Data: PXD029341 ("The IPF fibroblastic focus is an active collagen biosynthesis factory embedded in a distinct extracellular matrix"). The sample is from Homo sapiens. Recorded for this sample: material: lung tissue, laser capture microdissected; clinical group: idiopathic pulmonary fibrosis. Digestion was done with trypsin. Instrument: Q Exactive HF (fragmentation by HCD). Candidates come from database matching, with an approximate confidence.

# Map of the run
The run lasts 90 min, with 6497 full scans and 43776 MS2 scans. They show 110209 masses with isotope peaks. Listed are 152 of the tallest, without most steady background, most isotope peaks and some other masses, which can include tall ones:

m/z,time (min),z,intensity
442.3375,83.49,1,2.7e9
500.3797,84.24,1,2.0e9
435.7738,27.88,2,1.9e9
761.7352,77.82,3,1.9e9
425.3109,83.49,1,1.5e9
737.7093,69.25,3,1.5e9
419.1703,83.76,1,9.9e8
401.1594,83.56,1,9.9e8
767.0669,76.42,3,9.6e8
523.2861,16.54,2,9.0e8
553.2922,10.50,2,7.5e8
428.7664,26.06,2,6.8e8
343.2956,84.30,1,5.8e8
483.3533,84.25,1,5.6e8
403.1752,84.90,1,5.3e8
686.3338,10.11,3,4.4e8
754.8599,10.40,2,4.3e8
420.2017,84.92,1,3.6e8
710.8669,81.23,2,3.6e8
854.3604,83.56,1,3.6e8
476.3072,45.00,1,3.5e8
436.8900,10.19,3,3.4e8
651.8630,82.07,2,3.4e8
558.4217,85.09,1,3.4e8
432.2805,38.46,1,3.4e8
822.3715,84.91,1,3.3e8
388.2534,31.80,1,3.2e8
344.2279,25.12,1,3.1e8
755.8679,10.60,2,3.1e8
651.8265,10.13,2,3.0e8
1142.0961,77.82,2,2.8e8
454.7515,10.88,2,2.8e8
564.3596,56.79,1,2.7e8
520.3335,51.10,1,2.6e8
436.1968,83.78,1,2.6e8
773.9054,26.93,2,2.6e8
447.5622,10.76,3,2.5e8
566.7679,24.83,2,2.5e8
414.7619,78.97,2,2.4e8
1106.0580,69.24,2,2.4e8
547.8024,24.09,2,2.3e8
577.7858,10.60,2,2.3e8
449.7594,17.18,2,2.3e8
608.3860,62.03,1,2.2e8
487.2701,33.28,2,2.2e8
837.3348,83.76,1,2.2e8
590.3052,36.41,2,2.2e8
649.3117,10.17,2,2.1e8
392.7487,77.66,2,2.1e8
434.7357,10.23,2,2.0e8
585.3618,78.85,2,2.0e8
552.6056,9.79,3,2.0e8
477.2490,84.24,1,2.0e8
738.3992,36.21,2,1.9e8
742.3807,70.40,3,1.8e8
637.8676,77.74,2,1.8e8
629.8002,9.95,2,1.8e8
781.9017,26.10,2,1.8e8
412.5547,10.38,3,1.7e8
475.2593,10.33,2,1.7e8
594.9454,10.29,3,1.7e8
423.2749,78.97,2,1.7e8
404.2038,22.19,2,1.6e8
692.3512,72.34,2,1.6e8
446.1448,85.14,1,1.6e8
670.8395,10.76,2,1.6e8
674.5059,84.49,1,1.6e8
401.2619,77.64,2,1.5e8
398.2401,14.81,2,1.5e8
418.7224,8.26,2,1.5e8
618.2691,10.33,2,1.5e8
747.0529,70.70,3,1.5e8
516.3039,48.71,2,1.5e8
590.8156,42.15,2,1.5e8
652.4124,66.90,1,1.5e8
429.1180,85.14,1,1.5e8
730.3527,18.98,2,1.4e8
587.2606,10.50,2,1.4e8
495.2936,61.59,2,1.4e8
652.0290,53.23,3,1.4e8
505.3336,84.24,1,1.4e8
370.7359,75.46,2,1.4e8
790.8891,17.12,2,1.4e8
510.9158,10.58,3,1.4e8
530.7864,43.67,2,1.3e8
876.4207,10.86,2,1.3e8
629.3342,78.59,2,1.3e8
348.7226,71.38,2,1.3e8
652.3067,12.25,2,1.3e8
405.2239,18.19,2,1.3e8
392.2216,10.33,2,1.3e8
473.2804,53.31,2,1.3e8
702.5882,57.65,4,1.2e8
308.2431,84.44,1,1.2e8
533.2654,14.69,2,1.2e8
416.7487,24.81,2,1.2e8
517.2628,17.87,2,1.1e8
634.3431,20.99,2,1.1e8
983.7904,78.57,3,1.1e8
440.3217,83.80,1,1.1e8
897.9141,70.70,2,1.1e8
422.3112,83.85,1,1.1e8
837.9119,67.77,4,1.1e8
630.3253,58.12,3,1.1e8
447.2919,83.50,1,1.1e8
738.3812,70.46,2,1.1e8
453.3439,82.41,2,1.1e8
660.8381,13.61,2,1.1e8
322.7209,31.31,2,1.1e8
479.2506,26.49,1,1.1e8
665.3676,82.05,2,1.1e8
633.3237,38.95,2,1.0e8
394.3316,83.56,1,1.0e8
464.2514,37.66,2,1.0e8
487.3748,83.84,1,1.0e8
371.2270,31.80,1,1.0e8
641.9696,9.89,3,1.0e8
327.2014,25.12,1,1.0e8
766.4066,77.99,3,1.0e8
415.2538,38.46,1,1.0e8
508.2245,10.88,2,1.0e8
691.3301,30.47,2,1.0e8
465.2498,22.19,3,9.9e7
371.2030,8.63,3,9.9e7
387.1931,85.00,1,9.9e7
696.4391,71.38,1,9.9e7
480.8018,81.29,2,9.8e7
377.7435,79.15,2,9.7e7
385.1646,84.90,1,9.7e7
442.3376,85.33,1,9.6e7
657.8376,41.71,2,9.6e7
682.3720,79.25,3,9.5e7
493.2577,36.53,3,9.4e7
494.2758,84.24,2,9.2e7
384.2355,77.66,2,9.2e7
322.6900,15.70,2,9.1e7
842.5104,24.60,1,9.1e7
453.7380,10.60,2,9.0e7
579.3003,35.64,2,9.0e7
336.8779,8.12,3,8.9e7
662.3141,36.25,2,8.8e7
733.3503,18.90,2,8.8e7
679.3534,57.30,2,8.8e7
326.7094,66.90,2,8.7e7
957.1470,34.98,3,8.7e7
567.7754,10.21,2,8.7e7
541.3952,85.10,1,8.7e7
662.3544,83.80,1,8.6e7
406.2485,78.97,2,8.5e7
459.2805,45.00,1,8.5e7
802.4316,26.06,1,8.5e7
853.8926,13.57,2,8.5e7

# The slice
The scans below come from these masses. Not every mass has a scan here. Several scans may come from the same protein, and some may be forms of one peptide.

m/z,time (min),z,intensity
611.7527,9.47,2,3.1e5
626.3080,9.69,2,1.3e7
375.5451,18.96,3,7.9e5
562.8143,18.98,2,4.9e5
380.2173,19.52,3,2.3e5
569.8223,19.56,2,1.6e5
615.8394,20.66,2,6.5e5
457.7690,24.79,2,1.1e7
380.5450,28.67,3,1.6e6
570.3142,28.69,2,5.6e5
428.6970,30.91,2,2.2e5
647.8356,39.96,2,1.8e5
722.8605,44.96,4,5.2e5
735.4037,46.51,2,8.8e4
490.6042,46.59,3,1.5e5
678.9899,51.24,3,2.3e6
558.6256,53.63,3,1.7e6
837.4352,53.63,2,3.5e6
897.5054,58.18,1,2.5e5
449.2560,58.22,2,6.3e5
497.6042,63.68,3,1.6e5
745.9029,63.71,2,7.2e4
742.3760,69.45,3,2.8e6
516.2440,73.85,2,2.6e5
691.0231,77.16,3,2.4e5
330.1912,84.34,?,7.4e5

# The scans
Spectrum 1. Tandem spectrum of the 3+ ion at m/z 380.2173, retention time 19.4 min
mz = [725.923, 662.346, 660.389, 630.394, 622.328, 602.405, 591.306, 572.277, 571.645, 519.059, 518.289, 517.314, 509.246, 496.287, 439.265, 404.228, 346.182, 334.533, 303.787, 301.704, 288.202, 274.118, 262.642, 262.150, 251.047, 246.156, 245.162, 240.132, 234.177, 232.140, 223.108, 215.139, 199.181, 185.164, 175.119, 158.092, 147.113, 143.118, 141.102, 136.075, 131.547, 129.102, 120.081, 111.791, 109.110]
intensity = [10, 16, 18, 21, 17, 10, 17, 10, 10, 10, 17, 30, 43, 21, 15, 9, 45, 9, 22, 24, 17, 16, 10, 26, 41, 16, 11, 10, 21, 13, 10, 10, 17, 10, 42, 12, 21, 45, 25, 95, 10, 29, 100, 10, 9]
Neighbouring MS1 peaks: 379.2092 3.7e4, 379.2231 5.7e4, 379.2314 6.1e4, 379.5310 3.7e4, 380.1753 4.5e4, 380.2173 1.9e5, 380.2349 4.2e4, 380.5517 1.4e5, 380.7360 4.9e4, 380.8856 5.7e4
Peak annotations:
175.12 y1 +R
232.14 y2 +G
346.18 y3 +N
509.25 y4 +Y
622.33 y5 +L
439.27 y7++ +K[Methyl]L
496.29 y8++ +N
404.23 b3 +FNK[Methyl]
517.31 b4 +L
630.39 b5 +L
158.09 y1-NH3
602.41 a5
120.08 immonium F
136.08 immonium Y
Best hit: FNK[Methyl]LLYNGR
Estimated probability: 0.90
Alternative assignments: none in contention
Source protein: Collagen alpha-1(VIII) chain (COL8A1, P27658)

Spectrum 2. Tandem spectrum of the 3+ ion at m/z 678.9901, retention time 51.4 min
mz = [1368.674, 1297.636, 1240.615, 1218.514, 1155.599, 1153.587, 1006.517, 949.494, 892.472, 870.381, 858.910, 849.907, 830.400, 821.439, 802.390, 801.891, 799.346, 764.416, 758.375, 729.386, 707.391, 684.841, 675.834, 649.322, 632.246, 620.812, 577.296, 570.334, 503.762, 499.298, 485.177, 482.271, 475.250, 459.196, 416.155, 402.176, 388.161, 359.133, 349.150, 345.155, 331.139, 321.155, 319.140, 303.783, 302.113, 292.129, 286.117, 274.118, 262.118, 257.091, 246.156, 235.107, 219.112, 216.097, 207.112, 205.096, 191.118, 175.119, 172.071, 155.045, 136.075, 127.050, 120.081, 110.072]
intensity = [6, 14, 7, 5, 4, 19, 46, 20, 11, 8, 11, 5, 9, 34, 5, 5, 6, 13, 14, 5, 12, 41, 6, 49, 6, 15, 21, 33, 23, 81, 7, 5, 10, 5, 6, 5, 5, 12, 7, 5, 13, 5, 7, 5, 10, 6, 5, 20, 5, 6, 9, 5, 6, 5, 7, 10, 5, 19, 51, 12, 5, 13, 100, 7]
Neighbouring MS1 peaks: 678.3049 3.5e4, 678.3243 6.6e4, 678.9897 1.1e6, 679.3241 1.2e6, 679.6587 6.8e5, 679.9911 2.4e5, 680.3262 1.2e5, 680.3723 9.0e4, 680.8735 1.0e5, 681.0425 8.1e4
Peak annotations:
175.12 y1 +R
246.16 y2 +A
499.30 y5 +PGV
570.33 y6 +A
707.39 y7 +H
764.42 y8 +G
821.44 y9 +G
892.47 y10 +A
949.49 y11 +G
475.25 y11++
1006.52 y12 +G
503.76 y12++
1153.59 y13 +F
577.30 y13++
1240.62 y14 +S
620.81 y14++
1297.64 y15 +G
649.32 y15++
1368.67 y16 +A
684.84 y16++
758.38 y17++ +F
801.89 y18++ +S
830.40 y19++ +G
858.91 y20++ +G
172.07 b2 +GN
319.14 b3 +F
482.27 y5-NH3
675.83 y16-H2O++
849.91 y20-H2O++
155.05 b2-NH3
302.11 b3-NH3
359.13 b4-NH3
416.16 b5-NH3
191.12 int. FA-CO
205.10 int. FG
207.11 int. SF-CO
216.10 int. AGS
219.11 int. FA
235.11 int. SF
262.12 int. NF
274.12 int. GSF-H2O
292.13 int. GSF
349.15 int. FGGS
110.07 immonium H
120.08 immonium F
802.39 y18++ M+1
Best hit: GNFGGSFAGSFGGAGGHAPGVAR
Estimated probability: 0.99
Alternative assignments: none in contention
Source protein: Heterogeneous nuclear ribonucleoprotein M (HNRNPM, P52272)

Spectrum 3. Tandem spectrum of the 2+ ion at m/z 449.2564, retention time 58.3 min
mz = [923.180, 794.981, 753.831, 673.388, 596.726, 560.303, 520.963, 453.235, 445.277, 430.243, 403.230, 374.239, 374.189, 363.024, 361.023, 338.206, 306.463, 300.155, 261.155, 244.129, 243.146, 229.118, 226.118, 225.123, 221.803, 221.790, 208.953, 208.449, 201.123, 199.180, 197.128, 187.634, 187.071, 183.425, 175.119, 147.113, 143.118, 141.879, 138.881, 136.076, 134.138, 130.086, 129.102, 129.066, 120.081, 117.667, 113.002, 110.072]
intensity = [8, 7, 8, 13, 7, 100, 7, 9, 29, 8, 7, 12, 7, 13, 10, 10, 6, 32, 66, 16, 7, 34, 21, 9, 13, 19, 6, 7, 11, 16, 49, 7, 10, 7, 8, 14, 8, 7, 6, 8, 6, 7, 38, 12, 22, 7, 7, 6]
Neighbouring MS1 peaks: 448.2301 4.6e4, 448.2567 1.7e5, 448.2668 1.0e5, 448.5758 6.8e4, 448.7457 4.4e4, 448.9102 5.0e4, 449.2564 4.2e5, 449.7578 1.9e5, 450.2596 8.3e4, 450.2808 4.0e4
Peak annotations:
147.11 y1 +K
261.16 y2 +N
374.24 y3 +I
445.28 y4 +A
560.30 y5 +D
673.39 y6 +I
225.12 b2 +[Gln->pyro-Glu]-QI
338.21 b3 +I
453.24 b4 +D
129.10 y1-H2O
130.09 y1-NH3
243.15 y2-H2O
244.13 y2-NH3
197.13 a2
187.07 int. DA
201.12 int. ID-CO
229.12 int. ID
300.16 int. IDA
Best hit: [Gln->pyro-Glu]-QIIDAINK
Estimated probability: 0.99
Alternative assignments: none in contention
Source protein: Collagen alpha-3(VI) chain (COL6A3, P12111)

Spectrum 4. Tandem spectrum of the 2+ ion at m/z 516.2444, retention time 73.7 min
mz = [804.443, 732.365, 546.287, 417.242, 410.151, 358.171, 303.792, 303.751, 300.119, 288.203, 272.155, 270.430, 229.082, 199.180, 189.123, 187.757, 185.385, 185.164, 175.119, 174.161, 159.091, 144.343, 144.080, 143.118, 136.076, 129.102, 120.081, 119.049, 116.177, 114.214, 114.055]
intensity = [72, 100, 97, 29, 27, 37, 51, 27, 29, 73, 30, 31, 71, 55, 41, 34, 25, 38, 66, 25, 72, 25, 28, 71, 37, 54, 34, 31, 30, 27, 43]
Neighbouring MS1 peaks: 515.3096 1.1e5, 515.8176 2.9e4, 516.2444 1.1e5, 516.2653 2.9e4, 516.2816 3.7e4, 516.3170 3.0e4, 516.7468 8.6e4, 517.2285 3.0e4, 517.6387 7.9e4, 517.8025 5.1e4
Peak annotations:
175.12 y1 +R
288.20 y2 +I
417.24 y3 +E
546.29 y4 +E
732.37 y5 +W
114.06 b1 +[Acetyl]-A
229.08 b2 +D
300.12 b3 +A
358.17 y5-NH3++
159.09 immonium W
Best hit: [Acetyl]-ADAWEEIR
Estimated probability: 0.99
Alternative assignments: none in contention
Source protein: E3 UFM1-protein ligase 1 (UFL1, O94874)

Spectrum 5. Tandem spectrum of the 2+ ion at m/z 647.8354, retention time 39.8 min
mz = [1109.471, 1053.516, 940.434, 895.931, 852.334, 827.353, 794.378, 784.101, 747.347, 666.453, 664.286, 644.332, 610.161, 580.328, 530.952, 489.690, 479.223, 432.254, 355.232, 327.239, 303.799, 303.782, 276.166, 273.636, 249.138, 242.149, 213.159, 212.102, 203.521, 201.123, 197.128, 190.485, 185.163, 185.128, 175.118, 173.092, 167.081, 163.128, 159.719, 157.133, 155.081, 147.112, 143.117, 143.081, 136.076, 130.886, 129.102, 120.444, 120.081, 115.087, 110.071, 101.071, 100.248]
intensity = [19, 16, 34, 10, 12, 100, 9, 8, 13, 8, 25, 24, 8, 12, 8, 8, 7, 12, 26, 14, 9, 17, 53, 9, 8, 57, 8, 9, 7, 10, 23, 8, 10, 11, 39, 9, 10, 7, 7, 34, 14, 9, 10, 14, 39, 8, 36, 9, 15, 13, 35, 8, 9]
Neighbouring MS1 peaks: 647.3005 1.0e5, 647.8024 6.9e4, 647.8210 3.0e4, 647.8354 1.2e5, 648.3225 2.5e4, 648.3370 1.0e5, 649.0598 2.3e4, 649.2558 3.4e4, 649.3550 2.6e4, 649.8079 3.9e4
Peak annotations:
175.12 y1 +R
276.17 y2 +T
664.29 y6
827.35 y7 +Y
940.43 y8 +I
1053.52 y9 +L
143.08 b2 +AA
242.15 b3 +V
355.23 b4 +L
115.09 a2
327.24 a4
185.16 int. VL-CO
213.16 int. VL
136.08 immonium Y
Best hit: AAVLIYASDDTR
Estimated probability: 0.99
Alternative assignments: none in contention
Source protein: Alpha-L-iduronidase (IDUA, P35475)

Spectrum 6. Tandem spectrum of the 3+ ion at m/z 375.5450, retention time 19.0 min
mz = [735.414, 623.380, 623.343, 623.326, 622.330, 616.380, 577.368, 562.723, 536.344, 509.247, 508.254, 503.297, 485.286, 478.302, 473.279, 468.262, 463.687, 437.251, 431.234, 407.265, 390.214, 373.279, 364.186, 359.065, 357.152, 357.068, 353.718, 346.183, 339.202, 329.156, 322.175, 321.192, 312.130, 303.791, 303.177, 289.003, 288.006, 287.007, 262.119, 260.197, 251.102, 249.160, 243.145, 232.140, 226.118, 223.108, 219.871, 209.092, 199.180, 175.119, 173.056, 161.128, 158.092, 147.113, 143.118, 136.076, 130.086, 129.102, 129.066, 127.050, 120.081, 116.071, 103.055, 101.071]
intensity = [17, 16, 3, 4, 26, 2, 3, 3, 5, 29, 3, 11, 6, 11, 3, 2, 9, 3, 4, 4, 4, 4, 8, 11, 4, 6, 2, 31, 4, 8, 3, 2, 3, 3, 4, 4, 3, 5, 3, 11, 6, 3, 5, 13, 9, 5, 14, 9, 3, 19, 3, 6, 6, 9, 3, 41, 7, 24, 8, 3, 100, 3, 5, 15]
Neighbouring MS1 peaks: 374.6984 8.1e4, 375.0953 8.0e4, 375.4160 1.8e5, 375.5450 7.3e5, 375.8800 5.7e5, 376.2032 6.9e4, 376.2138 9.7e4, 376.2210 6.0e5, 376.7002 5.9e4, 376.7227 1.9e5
Relative to scan 1, this peptide measures about 14.02 Da lighter. The peaks in common include scan 1's y1, y2, y3, y4 and y5. Moved by the same mass: scan 1's b3 to 390.21, b4 to 503.30, b5 to 616.38.
Peak annotations:
175.12 y1 +R
232.14 y2 +G
346.18 y3 +N
509.25 y4 +Y
622.33 y5 +L
735.41 y6 +L
262.12 b2 +FN
390.21 b3 +K
503.30 b4 +L
616.38 b5 +L
158.09 y1-NH3
329.16 y3-NH3
485.29 b4-H2O
243.15 b4-H2O++
120.08 immonium F
136.08 immonium Y
Best hit: FNKLLYNGR
Estimated probability: 0.99
Alternative assignments: none in contention
Source protein: Collagen alpha-1(VIII) chain (COL8A1, P27658)

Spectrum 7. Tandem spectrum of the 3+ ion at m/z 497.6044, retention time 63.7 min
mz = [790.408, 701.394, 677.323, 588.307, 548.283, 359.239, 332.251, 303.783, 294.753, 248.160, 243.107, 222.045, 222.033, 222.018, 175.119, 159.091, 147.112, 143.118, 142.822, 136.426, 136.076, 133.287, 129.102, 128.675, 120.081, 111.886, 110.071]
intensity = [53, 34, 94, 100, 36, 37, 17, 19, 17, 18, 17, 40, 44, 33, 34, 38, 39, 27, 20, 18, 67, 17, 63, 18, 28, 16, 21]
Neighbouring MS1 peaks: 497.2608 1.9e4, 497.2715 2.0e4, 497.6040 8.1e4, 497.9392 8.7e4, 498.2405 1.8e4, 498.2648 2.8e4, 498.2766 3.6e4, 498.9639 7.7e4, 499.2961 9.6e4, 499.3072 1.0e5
Peak annotations:
175.12 y1 +R
359.24 y3 +IA
588.31 y5 +ND
701.39 y6 +I
548.28 b4
677.32 b5 +E
790.41 b6 +L
120.08 b2-H2O++
136.08 immonium Y
Best hit: NK[Methyl]YQELINDIAR
Estimated probability: 0.85
Alternative assignments: none in contention
Source protein: Ras GTPase-activating-like protein IQGAP1 (IQGAP1, P46940)

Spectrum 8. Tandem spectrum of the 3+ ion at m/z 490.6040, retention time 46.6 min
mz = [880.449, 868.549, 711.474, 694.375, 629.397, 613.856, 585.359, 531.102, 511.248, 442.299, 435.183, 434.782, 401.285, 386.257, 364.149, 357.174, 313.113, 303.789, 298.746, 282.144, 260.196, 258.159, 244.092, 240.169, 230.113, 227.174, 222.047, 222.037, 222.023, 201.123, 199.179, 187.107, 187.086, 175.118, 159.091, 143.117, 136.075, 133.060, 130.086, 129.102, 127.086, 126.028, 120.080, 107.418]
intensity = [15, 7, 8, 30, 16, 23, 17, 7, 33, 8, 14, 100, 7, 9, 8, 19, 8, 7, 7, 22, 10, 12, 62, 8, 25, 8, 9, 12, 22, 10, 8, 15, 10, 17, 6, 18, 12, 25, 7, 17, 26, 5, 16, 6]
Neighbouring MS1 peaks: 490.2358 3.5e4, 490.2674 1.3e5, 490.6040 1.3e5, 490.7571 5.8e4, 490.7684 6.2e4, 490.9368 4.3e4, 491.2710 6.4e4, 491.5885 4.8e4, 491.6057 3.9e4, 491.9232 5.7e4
Peak annotations:
175.12 y1 +R
401.29 y3 +LI
629.40 y5 +ID
386.26 y6++ +K[Methyl]
434.78 y7++ +P
613.86 y11++
244.09 b2 +DQ
313.11 b3-H2O
Best hit: DQSVGDPK[Methyl]IDLIR
Estimated probability: 0.90
Alternative assignments: none in contention
Source protein: Lysosome membrane protein 2 (SCARB2, Q14108)

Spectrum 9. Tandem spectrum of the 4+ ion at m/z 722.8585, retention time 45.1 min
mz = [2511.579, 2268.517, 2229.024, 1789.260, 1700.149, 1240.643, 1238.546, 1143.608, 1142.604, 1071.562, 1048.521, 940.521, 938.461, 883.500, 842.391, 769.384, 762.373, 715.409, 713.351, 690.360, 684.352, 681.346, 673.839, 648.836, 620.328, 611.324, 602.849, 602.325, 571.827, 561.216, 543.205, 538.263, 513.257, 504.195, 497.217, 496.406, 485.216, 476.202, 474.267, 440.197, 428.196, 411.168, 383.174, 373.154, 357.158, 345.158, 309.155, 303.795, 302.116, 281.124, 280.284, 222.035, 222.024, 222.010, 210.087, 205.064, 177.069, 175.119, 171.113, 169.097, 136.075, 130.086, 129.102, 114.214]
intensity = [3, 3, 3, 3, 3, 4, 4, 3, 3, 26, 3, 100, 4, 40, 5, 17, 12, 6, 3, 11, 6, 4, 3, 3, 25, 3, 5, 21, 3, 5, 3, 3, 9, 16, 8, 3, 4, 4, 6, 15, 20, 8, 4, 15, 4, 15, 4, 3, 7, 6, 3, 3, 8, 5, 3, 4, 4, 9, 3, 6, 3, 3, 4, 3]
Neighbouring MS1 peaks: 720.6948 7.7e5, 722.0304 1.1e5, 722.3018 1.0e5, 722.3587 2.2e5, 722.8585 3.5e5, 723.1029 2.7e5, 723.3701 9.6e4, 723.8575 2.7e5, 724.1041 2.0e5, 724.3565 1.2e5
Peak annotations:
175.12 y1 +R
474.27 y4 +GIE
602.33 y6 +GA
715.41 y7 +L
883.50 y9 +PA
940.52 y10 +G
1071.56 y11 +M
1142.60 y12 +A
620.33 y13++ +P
648.84 y14++ +G
205.06 b2 +M[Oxidation]G
611.32 y13-H2O++
177.07 a2
169.10 int. PA
171.11 int. GL
357.16 int. MGPA
1143.61 y12 M+1
Best hit: M[Oxidation]GLERMGANSLERMGPAMGPALGAGIER
Estimated probability: 0.80
Alternative assignments: MGLERM[Oxidation]GANSLERMGPAMGPALGAGIER, probability 0.05; MGLERMGANSLERM[Oxidation]GPAMGPALGAGIER, probability 0.05
Positional isomers that this scan does not fully resolve.
Source protein: Heterogeneous nuclear ribonucleoprotein M (HNRNPM, P52272)

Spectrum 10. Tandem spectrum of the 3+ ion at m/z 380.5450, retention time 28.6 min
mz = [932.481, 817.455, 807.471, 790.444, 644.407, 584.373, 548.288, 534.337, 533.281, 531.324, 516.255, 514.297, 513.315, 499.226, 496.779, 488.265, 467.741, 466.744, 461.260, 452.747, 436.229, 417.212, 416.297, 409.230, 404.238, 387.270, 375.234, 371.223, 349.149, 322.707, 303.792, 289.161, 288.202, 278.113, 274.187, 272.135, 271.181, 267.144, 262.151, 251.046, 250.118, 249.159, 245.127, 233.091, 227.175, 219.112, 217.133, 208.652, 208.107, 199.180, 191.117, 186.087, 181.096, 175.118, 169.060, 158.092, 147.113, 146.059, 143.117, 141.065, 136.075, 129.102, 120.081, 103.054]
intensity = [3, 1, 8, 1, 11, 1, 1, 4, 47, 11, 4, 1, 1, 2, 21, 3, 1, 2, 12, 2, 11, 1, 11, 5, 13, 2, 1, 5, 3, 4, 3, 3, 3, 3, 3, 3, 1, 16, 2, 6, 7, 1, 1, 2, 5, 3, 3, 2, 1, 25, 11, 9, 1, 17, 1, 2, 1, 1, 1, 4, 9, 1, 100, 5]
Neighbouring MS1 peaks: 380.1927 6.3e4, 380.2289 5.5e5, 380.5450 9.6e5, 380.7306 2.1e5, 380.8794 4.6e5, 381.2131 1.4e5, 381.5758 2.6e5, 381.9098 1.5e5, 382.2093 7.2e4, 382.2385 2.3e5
Peak annotations:
175.12 y1 +R
274.19 y2 +V
531.32 y4 +EK
644.41 y5 +I
322.71 y5++
807.47 y6 +Y
404.24 y6++
461.26 y7++ +N
496.78 y8++ +A
219.11 b2 +FA
158.09 y1-NH3
513.32 y4-H2O
514.30 y4-NH3
790.44 y6-NH3
452.75 y7-NH3++
488.27 y8-NH3++
191.12 a2
186.09 int. AN
250.12 int. NY-CO
278.11 int. NY
349.15 int. ANY
120.08 immonium F
136.08 immonium Y
Best hit: FANYIEKVR
Estimated probability: 0.99
Alternative assignments: none in contention
Source protein: Desmin (DES, P17661)

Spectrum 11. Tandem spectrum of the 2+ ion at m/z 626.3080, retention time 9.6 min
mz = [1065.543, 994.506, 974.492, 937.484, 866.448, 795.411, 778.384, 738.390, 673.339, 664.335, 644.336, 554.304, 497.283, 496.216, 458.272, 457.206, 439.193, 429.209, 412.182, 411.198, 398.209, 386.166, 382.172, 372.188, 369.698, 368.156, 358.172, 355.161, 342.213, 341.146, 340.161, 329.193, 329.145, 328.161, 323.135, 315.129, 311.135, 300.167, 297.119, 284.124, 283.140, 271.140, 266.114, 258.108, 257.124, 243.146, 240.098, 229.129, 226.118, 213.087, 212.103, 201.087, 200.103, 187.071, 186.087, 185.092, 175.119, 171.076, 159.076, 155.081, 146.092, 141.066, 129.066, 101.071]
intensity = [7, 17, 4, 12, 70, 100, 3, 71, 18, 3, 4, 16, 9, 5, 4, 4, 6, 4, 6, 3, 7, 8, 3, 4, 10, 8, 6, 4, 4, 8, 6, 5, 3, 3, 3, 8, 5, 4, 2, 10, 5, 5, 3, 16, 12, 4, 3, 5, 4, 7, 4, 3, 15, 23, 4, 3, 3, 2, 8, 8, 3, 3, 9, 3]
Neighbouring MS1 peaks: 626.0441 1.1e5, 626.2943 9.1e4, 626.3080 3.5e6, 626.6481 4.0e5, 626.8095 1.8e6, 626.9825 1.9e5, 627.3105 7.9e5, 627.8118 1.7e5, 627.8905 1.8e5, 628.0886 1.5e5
Peak annotations: no assignments
Best hit: unidentified

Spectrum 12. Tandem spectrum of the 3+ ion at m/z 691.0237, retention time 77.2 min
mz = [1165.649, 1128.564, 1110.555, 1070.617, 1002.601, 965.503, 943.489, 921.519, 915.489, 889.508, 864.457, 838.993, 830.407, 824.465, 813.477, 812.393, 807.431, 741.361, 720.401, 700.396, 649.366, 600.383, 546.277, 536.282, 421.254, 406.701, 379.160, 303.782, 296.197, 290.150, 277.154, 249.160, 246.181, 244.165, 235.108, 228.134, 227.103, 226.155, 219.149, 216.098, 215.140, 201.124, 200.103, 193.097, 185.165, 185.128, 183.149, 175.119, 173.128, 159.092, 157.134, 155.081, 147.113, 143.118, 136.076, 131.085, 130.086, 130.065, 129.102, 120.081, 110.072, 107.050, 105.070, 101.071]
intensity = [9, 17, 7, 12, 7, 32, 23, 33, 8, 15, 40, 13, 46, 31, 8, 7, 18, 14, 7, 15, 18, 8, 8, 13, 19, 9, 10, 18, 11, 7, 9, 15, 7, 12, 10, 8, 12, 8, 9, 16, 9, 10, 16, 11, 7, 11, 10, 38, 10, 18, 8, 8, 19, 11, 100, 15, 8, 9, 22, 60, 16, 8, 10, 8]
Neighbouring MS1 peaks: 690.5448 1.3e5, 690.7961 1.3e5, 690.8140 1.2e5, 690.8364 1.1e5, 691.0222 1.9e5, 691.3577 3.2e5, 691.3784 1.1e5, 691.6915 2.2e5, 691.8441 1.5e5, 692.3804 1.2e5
Peak annotations:
175.12 y1 +R
421.25 y3 +FV
536.28 y4 +D
649.37 y5 +L
720.40 y6 +A
807.43 y7 +S
864.46 y8 +G
965.50 y9 +T
1128.56 y10 +Y
290.15 b2 +M[Oxidation]K[Methyl]
830.41 b8
943.49 b9 +L
1110.56 y10-H2O
226.16 b2-CH4SO
741.36 b7-H2O
812.39 b8-H2O
406.70 b8-H2O++
915.49 a9
157.13 int. AL-CO
185.13 int. AL
216.10 int. GSA
249.16 int. LY-CO
277.15 int. LY
120.08 immonium F
136.08 immonium Y
Best hit: M[Oxidation]K[Methyl]PLDGSALYTGSALDFVR
Estimated probability: 0.80
Alternative assignments: MK[Methyl]P[Oxidation]LDGSALYTGSALDFVR, probability 0.05
Positional isomers that this scan does not fully resolve.
Source protein: Collagen alpha-3(VI) chain (COL6A3, P12111)

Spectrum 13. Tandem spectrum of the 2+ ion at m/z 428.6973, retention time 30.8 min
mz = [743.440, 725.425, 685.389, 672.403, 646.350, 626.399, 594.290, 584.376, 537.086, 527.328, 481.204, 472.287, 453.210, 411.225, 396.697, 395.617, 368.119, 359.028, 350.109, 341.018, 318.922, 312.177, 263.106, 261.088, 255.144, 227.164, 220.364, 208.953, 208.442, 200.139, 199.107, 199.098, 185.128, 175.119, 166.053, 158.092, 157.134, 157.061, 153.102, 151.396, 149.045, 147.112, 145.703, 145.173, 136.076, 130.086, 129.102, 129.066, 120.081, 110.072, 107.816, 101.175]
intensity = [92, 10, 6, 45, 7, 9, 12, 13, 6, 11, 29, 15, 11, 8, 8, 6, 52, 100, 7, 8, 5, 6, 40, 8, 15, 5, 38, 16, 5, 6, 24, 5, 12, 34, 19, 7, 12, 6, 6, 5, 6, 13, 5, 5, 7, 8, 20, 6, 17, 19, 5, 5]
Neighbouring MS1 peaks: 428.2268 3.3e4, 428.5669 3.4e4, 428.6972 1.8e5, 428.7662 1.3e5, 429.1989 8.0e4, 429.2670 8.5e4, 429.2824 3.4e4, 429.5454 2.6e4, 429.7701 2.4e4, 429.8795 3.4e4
Peak annotations:
166.05 y1 +M[Oxidation]
263.11 y2 +P
368.12 b3 +DDH
481.20 b4 +L
594.29 b5 +L
199.11 y2-CH4SO
350.11 b3-H2O
453.21 a4
396.70 parent-CH4SO++
110.07 immonium H
Best hit: DDHLLPM[Oxidation]
Estimated probability: 0.95
Alternative assignments: none in contention
Source protein: Cation-dependent mannose-6-phosphate receptor (M6PR, P20645)

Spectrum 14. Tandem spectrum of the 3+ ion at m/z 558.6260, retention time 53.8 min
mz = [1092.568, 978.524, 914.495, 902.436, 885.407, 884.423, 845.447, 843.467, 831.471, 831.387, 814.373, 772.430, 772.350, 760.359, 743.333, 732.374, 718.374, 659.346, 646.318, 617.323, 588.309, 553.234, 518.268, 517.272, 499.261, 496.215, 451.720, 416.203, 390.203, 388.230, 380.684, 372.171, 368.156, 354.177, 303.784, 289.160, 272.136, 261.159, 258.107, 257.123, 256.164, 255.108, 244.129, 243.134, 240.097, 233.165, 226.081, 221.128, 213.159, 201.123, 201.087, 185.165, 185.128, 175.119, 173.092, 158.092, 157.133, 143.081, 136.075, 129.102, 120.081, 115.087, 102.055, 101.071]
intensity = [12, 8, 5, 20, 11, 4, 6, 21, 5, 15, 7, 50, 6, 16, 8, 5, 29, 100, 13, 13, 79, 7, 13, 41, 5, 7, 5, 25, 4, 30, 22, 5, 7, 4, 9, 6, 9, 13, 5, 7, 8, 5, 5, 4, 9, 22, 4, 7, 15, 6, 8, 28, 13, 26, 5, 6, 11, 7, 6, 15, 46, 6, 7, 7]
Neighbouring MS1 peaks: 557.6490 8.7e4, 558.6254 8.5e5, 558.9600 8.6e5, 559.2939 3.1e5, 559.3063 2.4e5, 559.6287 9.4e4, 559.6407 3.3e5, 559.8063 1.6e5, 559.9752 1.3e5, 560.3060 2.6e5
Peak annotations:
175.12 y1 +R
289.16 y2 +N
388.23 y3 +V
517.27 y4 +E
588.31 y5 +A
659.35 y6 +A
772.43 y7 +L
843.47 y8 +A
914.50 y9 +A
261.16 b2 +FL
390.20 b3 +E
646.32 b5 +QQ
760.36 b6 +N
902.44 b8 +AA
158.09 y1-NH3
272.14 y2-NH3
499.26 y4-H2O
743.33 b6-NH3
814.37 b7-NH3
884.42 b8-H2O
885.41 b8-NH3
233.17 a2
115.09 int. AA-CO
143.08 int. AA
157.13 int. AL-CO
173.09 int. AE-CO
185.13 int. AL
201.09 int. AE
240.10 int. EQ-H2O
243.13 int. LE
256.16 int. AAL
257.12 int. QQ
258.11 int. EQ
101.07 immonium Q
102.06 immonium E
120.08 immonium F
Best hit: FLEQQNAALAAEVNR
Estimated probability: 0.99
Alternative assignments: none in contention
Source protein: Desmin (DES, P17661)
Looks chimeric with: VLAGDKNFITAEELR [z=3] - b2 213.16, y5 617.32, y6 718.37, b8 845.45, y8 978.52, y9 1092.57

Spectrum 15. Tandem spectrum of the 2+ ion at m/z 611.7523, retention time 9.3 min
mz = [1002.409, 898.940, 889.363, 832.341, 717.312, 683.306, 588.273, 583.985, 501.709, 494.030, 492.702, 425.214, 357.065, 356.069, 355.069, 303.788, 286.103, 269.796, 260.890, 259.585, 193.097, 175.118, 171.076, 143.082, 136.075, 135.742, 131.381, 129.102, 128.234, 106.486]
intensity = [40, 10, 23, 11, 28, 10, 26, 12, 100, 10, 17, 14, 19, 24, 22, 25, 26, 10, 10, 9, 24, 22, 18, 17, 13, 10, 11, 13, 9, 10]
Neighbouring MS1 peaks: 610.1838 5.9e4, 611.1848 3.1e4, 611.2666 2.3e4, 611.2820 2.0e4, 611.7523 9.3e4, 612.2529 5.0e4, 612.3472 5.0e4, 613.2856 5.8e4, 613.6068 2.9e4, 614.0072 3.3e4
Peak annotations:
175.12 y1 +R
588.27 y6
717.31 y7 +E
832.34 y8 +D
889.36 y9 +G
1002.41 y10 +P[Oxidation]
501.71 y10++
492.70 y10-H2O++
193.10 a2
143.08 int. P[Oxidation]G-CO
171.08 int. P[Oxidation]G
286.10 int. P[Oxidation]GD
136.08 immonium Y
Best hit: GYP[Oxidation]GDEGGP[Oxidation]GER
Estimated probability: 0.75
Alternative assignments: none in contention
Source protein: Collagen alpha-3(VI) chain (COL6A3, P12111), if the peptide is right

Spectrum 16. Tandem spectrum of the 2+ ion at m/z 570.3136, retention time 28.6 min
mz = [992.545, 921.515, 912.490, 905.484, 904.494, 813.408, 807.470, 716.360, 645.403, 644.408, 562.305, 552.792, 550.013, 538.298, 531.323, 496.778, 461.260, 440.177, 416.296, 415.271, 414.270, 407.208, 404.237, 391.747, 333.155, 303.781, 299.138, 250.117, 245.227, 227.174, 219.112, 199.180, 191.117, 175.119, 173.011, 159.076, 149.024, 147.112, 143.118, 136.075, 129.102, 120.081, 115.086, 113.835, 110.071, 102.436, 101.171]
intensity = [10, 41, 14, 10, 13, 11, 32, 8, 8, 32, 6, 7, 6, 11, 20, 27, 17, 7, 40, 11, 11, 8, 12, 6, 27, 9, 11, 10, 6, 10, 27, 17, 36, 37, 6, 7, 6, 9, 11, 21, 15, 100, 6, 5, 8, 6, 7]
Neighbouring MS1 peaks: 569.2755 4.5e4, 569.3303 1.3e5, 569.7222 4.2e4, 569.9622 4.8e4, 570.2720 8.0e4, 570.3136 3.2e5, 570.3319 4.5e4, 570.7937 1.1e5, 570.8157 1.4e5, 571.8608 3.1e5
The same neutral mass as scan 10, at another charge and at about the same time. Recurring here: that scan's b2, y1, y4, y5, y6, y6++, y7++ and y8++.
Peak annotations:
175.12 y1 +R
531.32 y4 +EKV
644.41 y5 +I
807.47 y6 +Y
404.24 y6++
921.52 y7 +N
461.26 y7++
992.55 y8 +A
496.78 y8++
219.11 b2 +FA
333.16 b3 +N
904.49 y7-NH3
191.12 a2
120.08 immonium F
136.08 immonium Y
Best hit: FANYIEKVR
Estimated probability: 0.99
Alternative assignments: none in contention
Source protein: Desmin (DES, P17661)

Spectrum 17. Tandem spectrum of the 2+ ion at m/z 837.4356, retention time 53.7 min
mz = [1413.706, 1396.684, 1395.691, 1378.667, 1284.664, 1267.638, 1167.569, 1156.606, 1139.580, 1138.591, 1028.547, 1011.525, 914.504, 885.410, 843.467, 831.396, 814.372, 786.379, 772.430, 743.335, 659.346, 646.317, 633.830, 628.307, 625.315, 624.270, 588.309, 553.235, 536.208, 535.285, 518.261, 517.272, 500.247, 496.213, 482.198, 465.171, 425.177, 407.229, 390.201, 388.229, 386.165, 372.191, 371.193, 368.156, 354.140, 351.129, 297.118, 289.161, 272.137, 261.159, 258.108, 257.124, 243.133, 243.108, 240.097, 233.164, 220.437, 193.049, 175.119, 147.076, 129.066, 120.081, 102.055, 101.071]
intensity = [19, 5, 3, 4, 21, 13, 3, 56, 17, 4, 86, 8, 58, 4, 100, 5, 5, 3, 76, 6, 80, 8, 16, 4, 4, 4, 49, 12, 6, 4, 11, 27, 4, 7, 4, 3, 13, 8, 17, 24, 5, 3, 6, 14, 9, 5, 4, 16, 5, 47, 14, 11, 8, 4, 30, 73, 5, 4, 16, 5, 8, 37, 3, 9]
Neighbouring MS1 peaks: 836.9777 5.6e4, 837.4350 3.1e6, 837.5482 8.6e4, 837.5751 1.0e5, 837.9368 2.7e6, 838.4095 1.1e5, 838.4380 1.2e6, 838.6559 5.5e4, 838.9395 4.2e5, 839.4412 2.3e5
Same neutral mass as scan 14, at another charge and at about the same time. Recurring here: that scan's y2, y3, y4, y5, y6, y7, y8 and y9.
Peak annotations:
175.12 y1 +R
289.16 y2 +N
388.23 y3 +V
517.27 y4 +E
588.31 y5 +A
659.35 y6 +A
772.43 y7 +L
843.47 y8 +A
914.50 y9 +A
1028.55 y10 +N
1156.61 y11 +Q
1284.66 y12 +Q
1413.71 y13 +E
261.16 b2 +FL
390.20 b3 +E
518.26 b4 +Q
646.32 b5 +Q
831.40 b7 +NA
272.14 y2-NH3
1011.53 y10-NH3
1138.59 y11-H2O
1267.64 y12-NH3
633.83 y12-H2O++
1395.69 y13-H2O
1396.68 y13-NH3
372.19 b3-H2O
500.25 b4-H2O
628.31 b5-H2O
743.34 b6-NH3
814.37 b7-NH3
885.41 b8-NH3
1139.58 b11-H2O
233.16 a2
240.10 int. EQ-H2O
243.11 int. QN
243.13 int. LE
257.12 int. QQ
258.11 int. EQ
368.16 int. EQQ-H2O
371.19 int. LEQ
386.17 int. EQQ
101.07 immonium Q
102.06 immonium E
120.08 immonium F
Best hit: FLEQQNAALAAEVNR
Estimated probability: 0.99
Alternative assignments: none in contention
Source protein: Desmin (DES, P17661)

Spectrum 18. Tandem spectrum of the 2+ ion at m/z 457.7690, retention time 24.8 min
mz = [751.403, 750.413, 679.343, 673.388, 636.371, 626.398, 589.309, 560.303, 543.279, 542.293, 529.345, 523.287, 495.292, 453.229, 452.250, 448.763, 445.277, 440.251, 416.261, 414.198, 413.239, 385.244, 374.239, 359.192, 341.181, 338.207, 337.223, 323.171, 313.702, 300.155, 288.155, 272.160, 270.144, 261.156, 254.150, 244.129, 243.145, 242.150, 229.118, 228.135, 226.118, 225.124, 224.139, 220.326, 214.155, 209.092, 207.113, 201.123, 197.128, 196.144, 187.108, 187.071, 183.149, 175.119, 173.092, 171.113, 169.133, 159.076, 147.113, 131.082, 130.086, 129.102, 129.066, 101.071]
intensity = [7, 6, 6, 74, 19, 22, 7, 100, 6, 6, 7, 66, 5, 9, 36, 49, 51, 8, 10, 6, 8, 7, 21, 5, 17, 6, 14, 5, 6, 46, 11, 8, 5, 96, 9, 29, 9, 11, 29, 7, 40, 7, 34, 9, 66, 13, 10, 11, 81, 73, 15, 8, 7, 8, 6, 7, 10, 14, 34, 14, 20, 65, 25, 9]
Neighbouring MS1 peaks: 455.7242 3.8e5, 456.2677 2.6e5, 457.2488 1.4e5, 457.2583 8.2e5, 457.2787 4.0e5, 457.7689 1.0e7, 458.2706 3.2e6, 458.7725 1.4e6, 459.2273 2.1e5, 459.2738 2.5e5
Against scan 3, the neutral mass is about 17.03 Da heavier. The peaks in common include scan 3's y1, y2, y3, y4, y5 and y6. Shifted by that mass: scan 3's b2 to 242.15.
Peak annotations:
147.11 y1 +K
261.16 y2 +N
374.24 y3 +I
445.28 y4 +A
560.30 y5 +D
673.39 y6 +I
242.15 b2 +QI
129.10 y1-H2O
130.09 y1-NH3
243.15 y2-H2O
244.13 y2-NH3
542.29 y5-H2O
543.28 y5-NH3
224.14 b2-H2O
225.12 b2-NH3
337.22 b3-H2O
338.21 b3-NH3
452.25 b4-H2O
523.29 b5-H2O
636.37 b6-H2O
750.41 b7-H2O
751.40 b7-NH3
101.07 a1
214.16 a2
448.76 parent-H2O++
159.08 int. DA-CO
187.07 int. DA
201.12 int. ID-CO
228.14 int. IN
229.12 int. ID
300.16 int. IDA
413.24 int. IIDA
414.20 int. DAIN
Best hit: QIIDAINK
Estimated probability: 0.99
Alternative assignments: none in contention
Source protein: Collagen alpha-3(VI) chain (COL6A3, P12111)

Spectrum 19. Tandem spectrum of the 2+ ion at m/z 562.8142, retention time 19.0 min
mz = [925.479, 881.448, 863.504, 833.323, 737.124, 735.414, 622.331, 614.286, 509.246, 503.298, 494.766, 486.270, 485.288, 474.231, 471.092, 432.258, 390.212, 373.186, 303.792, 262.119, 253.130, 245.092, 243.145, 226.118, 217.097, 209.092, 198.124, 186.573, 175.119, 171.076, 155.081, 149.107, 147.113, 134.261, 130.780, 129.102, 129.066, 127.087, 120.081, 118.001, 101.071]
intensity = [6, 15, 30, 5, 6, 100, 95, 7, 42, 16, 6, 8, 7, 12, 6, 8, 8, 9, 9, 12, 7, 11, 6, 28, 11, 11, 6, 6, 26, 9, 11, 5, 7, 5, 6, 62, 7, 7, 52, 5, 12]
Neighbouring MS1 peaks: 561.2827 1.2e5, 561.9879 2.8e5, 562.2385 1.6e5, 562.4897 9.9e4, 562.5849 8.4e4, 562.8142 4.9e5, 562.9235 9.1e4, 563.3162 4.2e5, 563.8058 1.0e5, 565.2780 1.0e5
The same neutral mass as scan 6, at another charge and at about the same time. Shared peaks include that scan's b2, b3, b4, y1, y4, y5 and y6.
Peak annotations:
175.12 y1 +R
509.25 y4 +YNG
622.33 y5 +L
735.41 y6 +L
863.50 y7 +K
432.26 y7++
262.12 b2 +FN
390.21 b3 +K
503.30 b4 +L
245.09 b2-NH3
373.19 b3-NH3
485.29 b4-H2O
486.27 b4-NH3
243.15 b4-H2O++
120.08 immonium F
Best hit: FNKLLYNGR
Estimated probability: 0.99
Alternative assignments: none in contention
Source protein: Collagen alpha-1(VIII) chain (COL8A1, P27658)

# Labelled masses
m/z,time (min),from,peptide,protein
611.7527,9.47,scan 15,GYP[Oxidation]GDEGGP[Oxidation]GER (uncertain),"COL6A3, if the peptide is right"
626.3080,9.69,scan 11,unknown,-
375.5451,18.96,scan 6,FNKLLYNGR,COL8A1
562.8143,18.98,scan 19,FNKLLYNGR,COL8A1
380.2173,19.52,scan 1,FNK[Methyl]LLYNGR,COL8A1
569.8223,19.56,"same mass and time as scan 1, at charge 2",FNK[Methyl]LLYNGR,COL8A1
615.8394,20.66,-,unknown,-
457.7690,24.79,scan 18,QIIDAINK,COL6A3
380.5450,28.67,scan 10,FANYIEKVR,DES
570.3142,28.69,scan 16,FANYIEKVR,DES
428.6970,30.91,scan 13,DDHLLPM[Oxidation],M6PR
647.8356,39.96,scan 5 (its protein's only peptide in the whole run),AAVLIYASDDTR,IDUA (rests on one peptide)
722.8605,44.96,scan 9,M[Oxidation]GLERMGANSLERMGPAMGPALGAGIER (site uncertain),HNRNPM
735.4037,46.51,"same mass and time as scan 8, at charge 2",DQSVGDPK[Methyl]IDLIR,SCARB2
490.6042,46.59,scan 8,DQSVGDPK[Methyl]IDLIR,SCARB2
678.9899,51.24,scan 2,GNFGGSFAGSFGGAGGHAPGVAR,HNRNPM
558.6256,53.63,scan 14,FLEQQNAALAAEVNR,DES
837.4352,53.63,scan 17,FLEQQNAALAAEVNR,DES
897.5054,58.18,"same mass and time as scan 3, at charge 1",[Gln->pyro-Glu]-QIIDAINK,COL6A3
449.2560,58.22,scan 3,[Gln->pyro-Glu]-QIIDAINK,COL6A3
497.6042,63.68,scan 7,NK[Methyl]YQELINDIAR,IQGAP1
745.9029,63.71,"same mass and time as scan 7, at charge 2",NK[Methyl]YQELINDIAR,IQGAP1
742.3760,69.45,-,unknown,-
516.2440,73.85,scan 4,[Acetyl]-ADAWEEIR,UFL1
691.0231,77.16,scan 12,M[Oxidation]K[Methyl]PLDGSALYTGSALDFVR (site uncertain),COL6A3
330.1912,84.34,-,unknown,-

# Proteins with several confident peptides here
- Scans 2 and 9: 2 peptides of Heterogeneous nuclear ribonucleoprotein M (HNRNPM, P52272). These scans cover residues 579-606 and 628-650 of its 730 residues.
- Scans 3, 12 and 18: 2 peptides of Collagen alpha-3(VI) chain (COL6A3, P12111). These scans cover residues 515-533 and 1701-1708 of its 3177 residues. Scan 15 may belong here too.
- Scans 10, 14, 16 and 17: 2 peptides of Desmin (DES, P17661). These scans cover residues 119-142 of its 470 residues.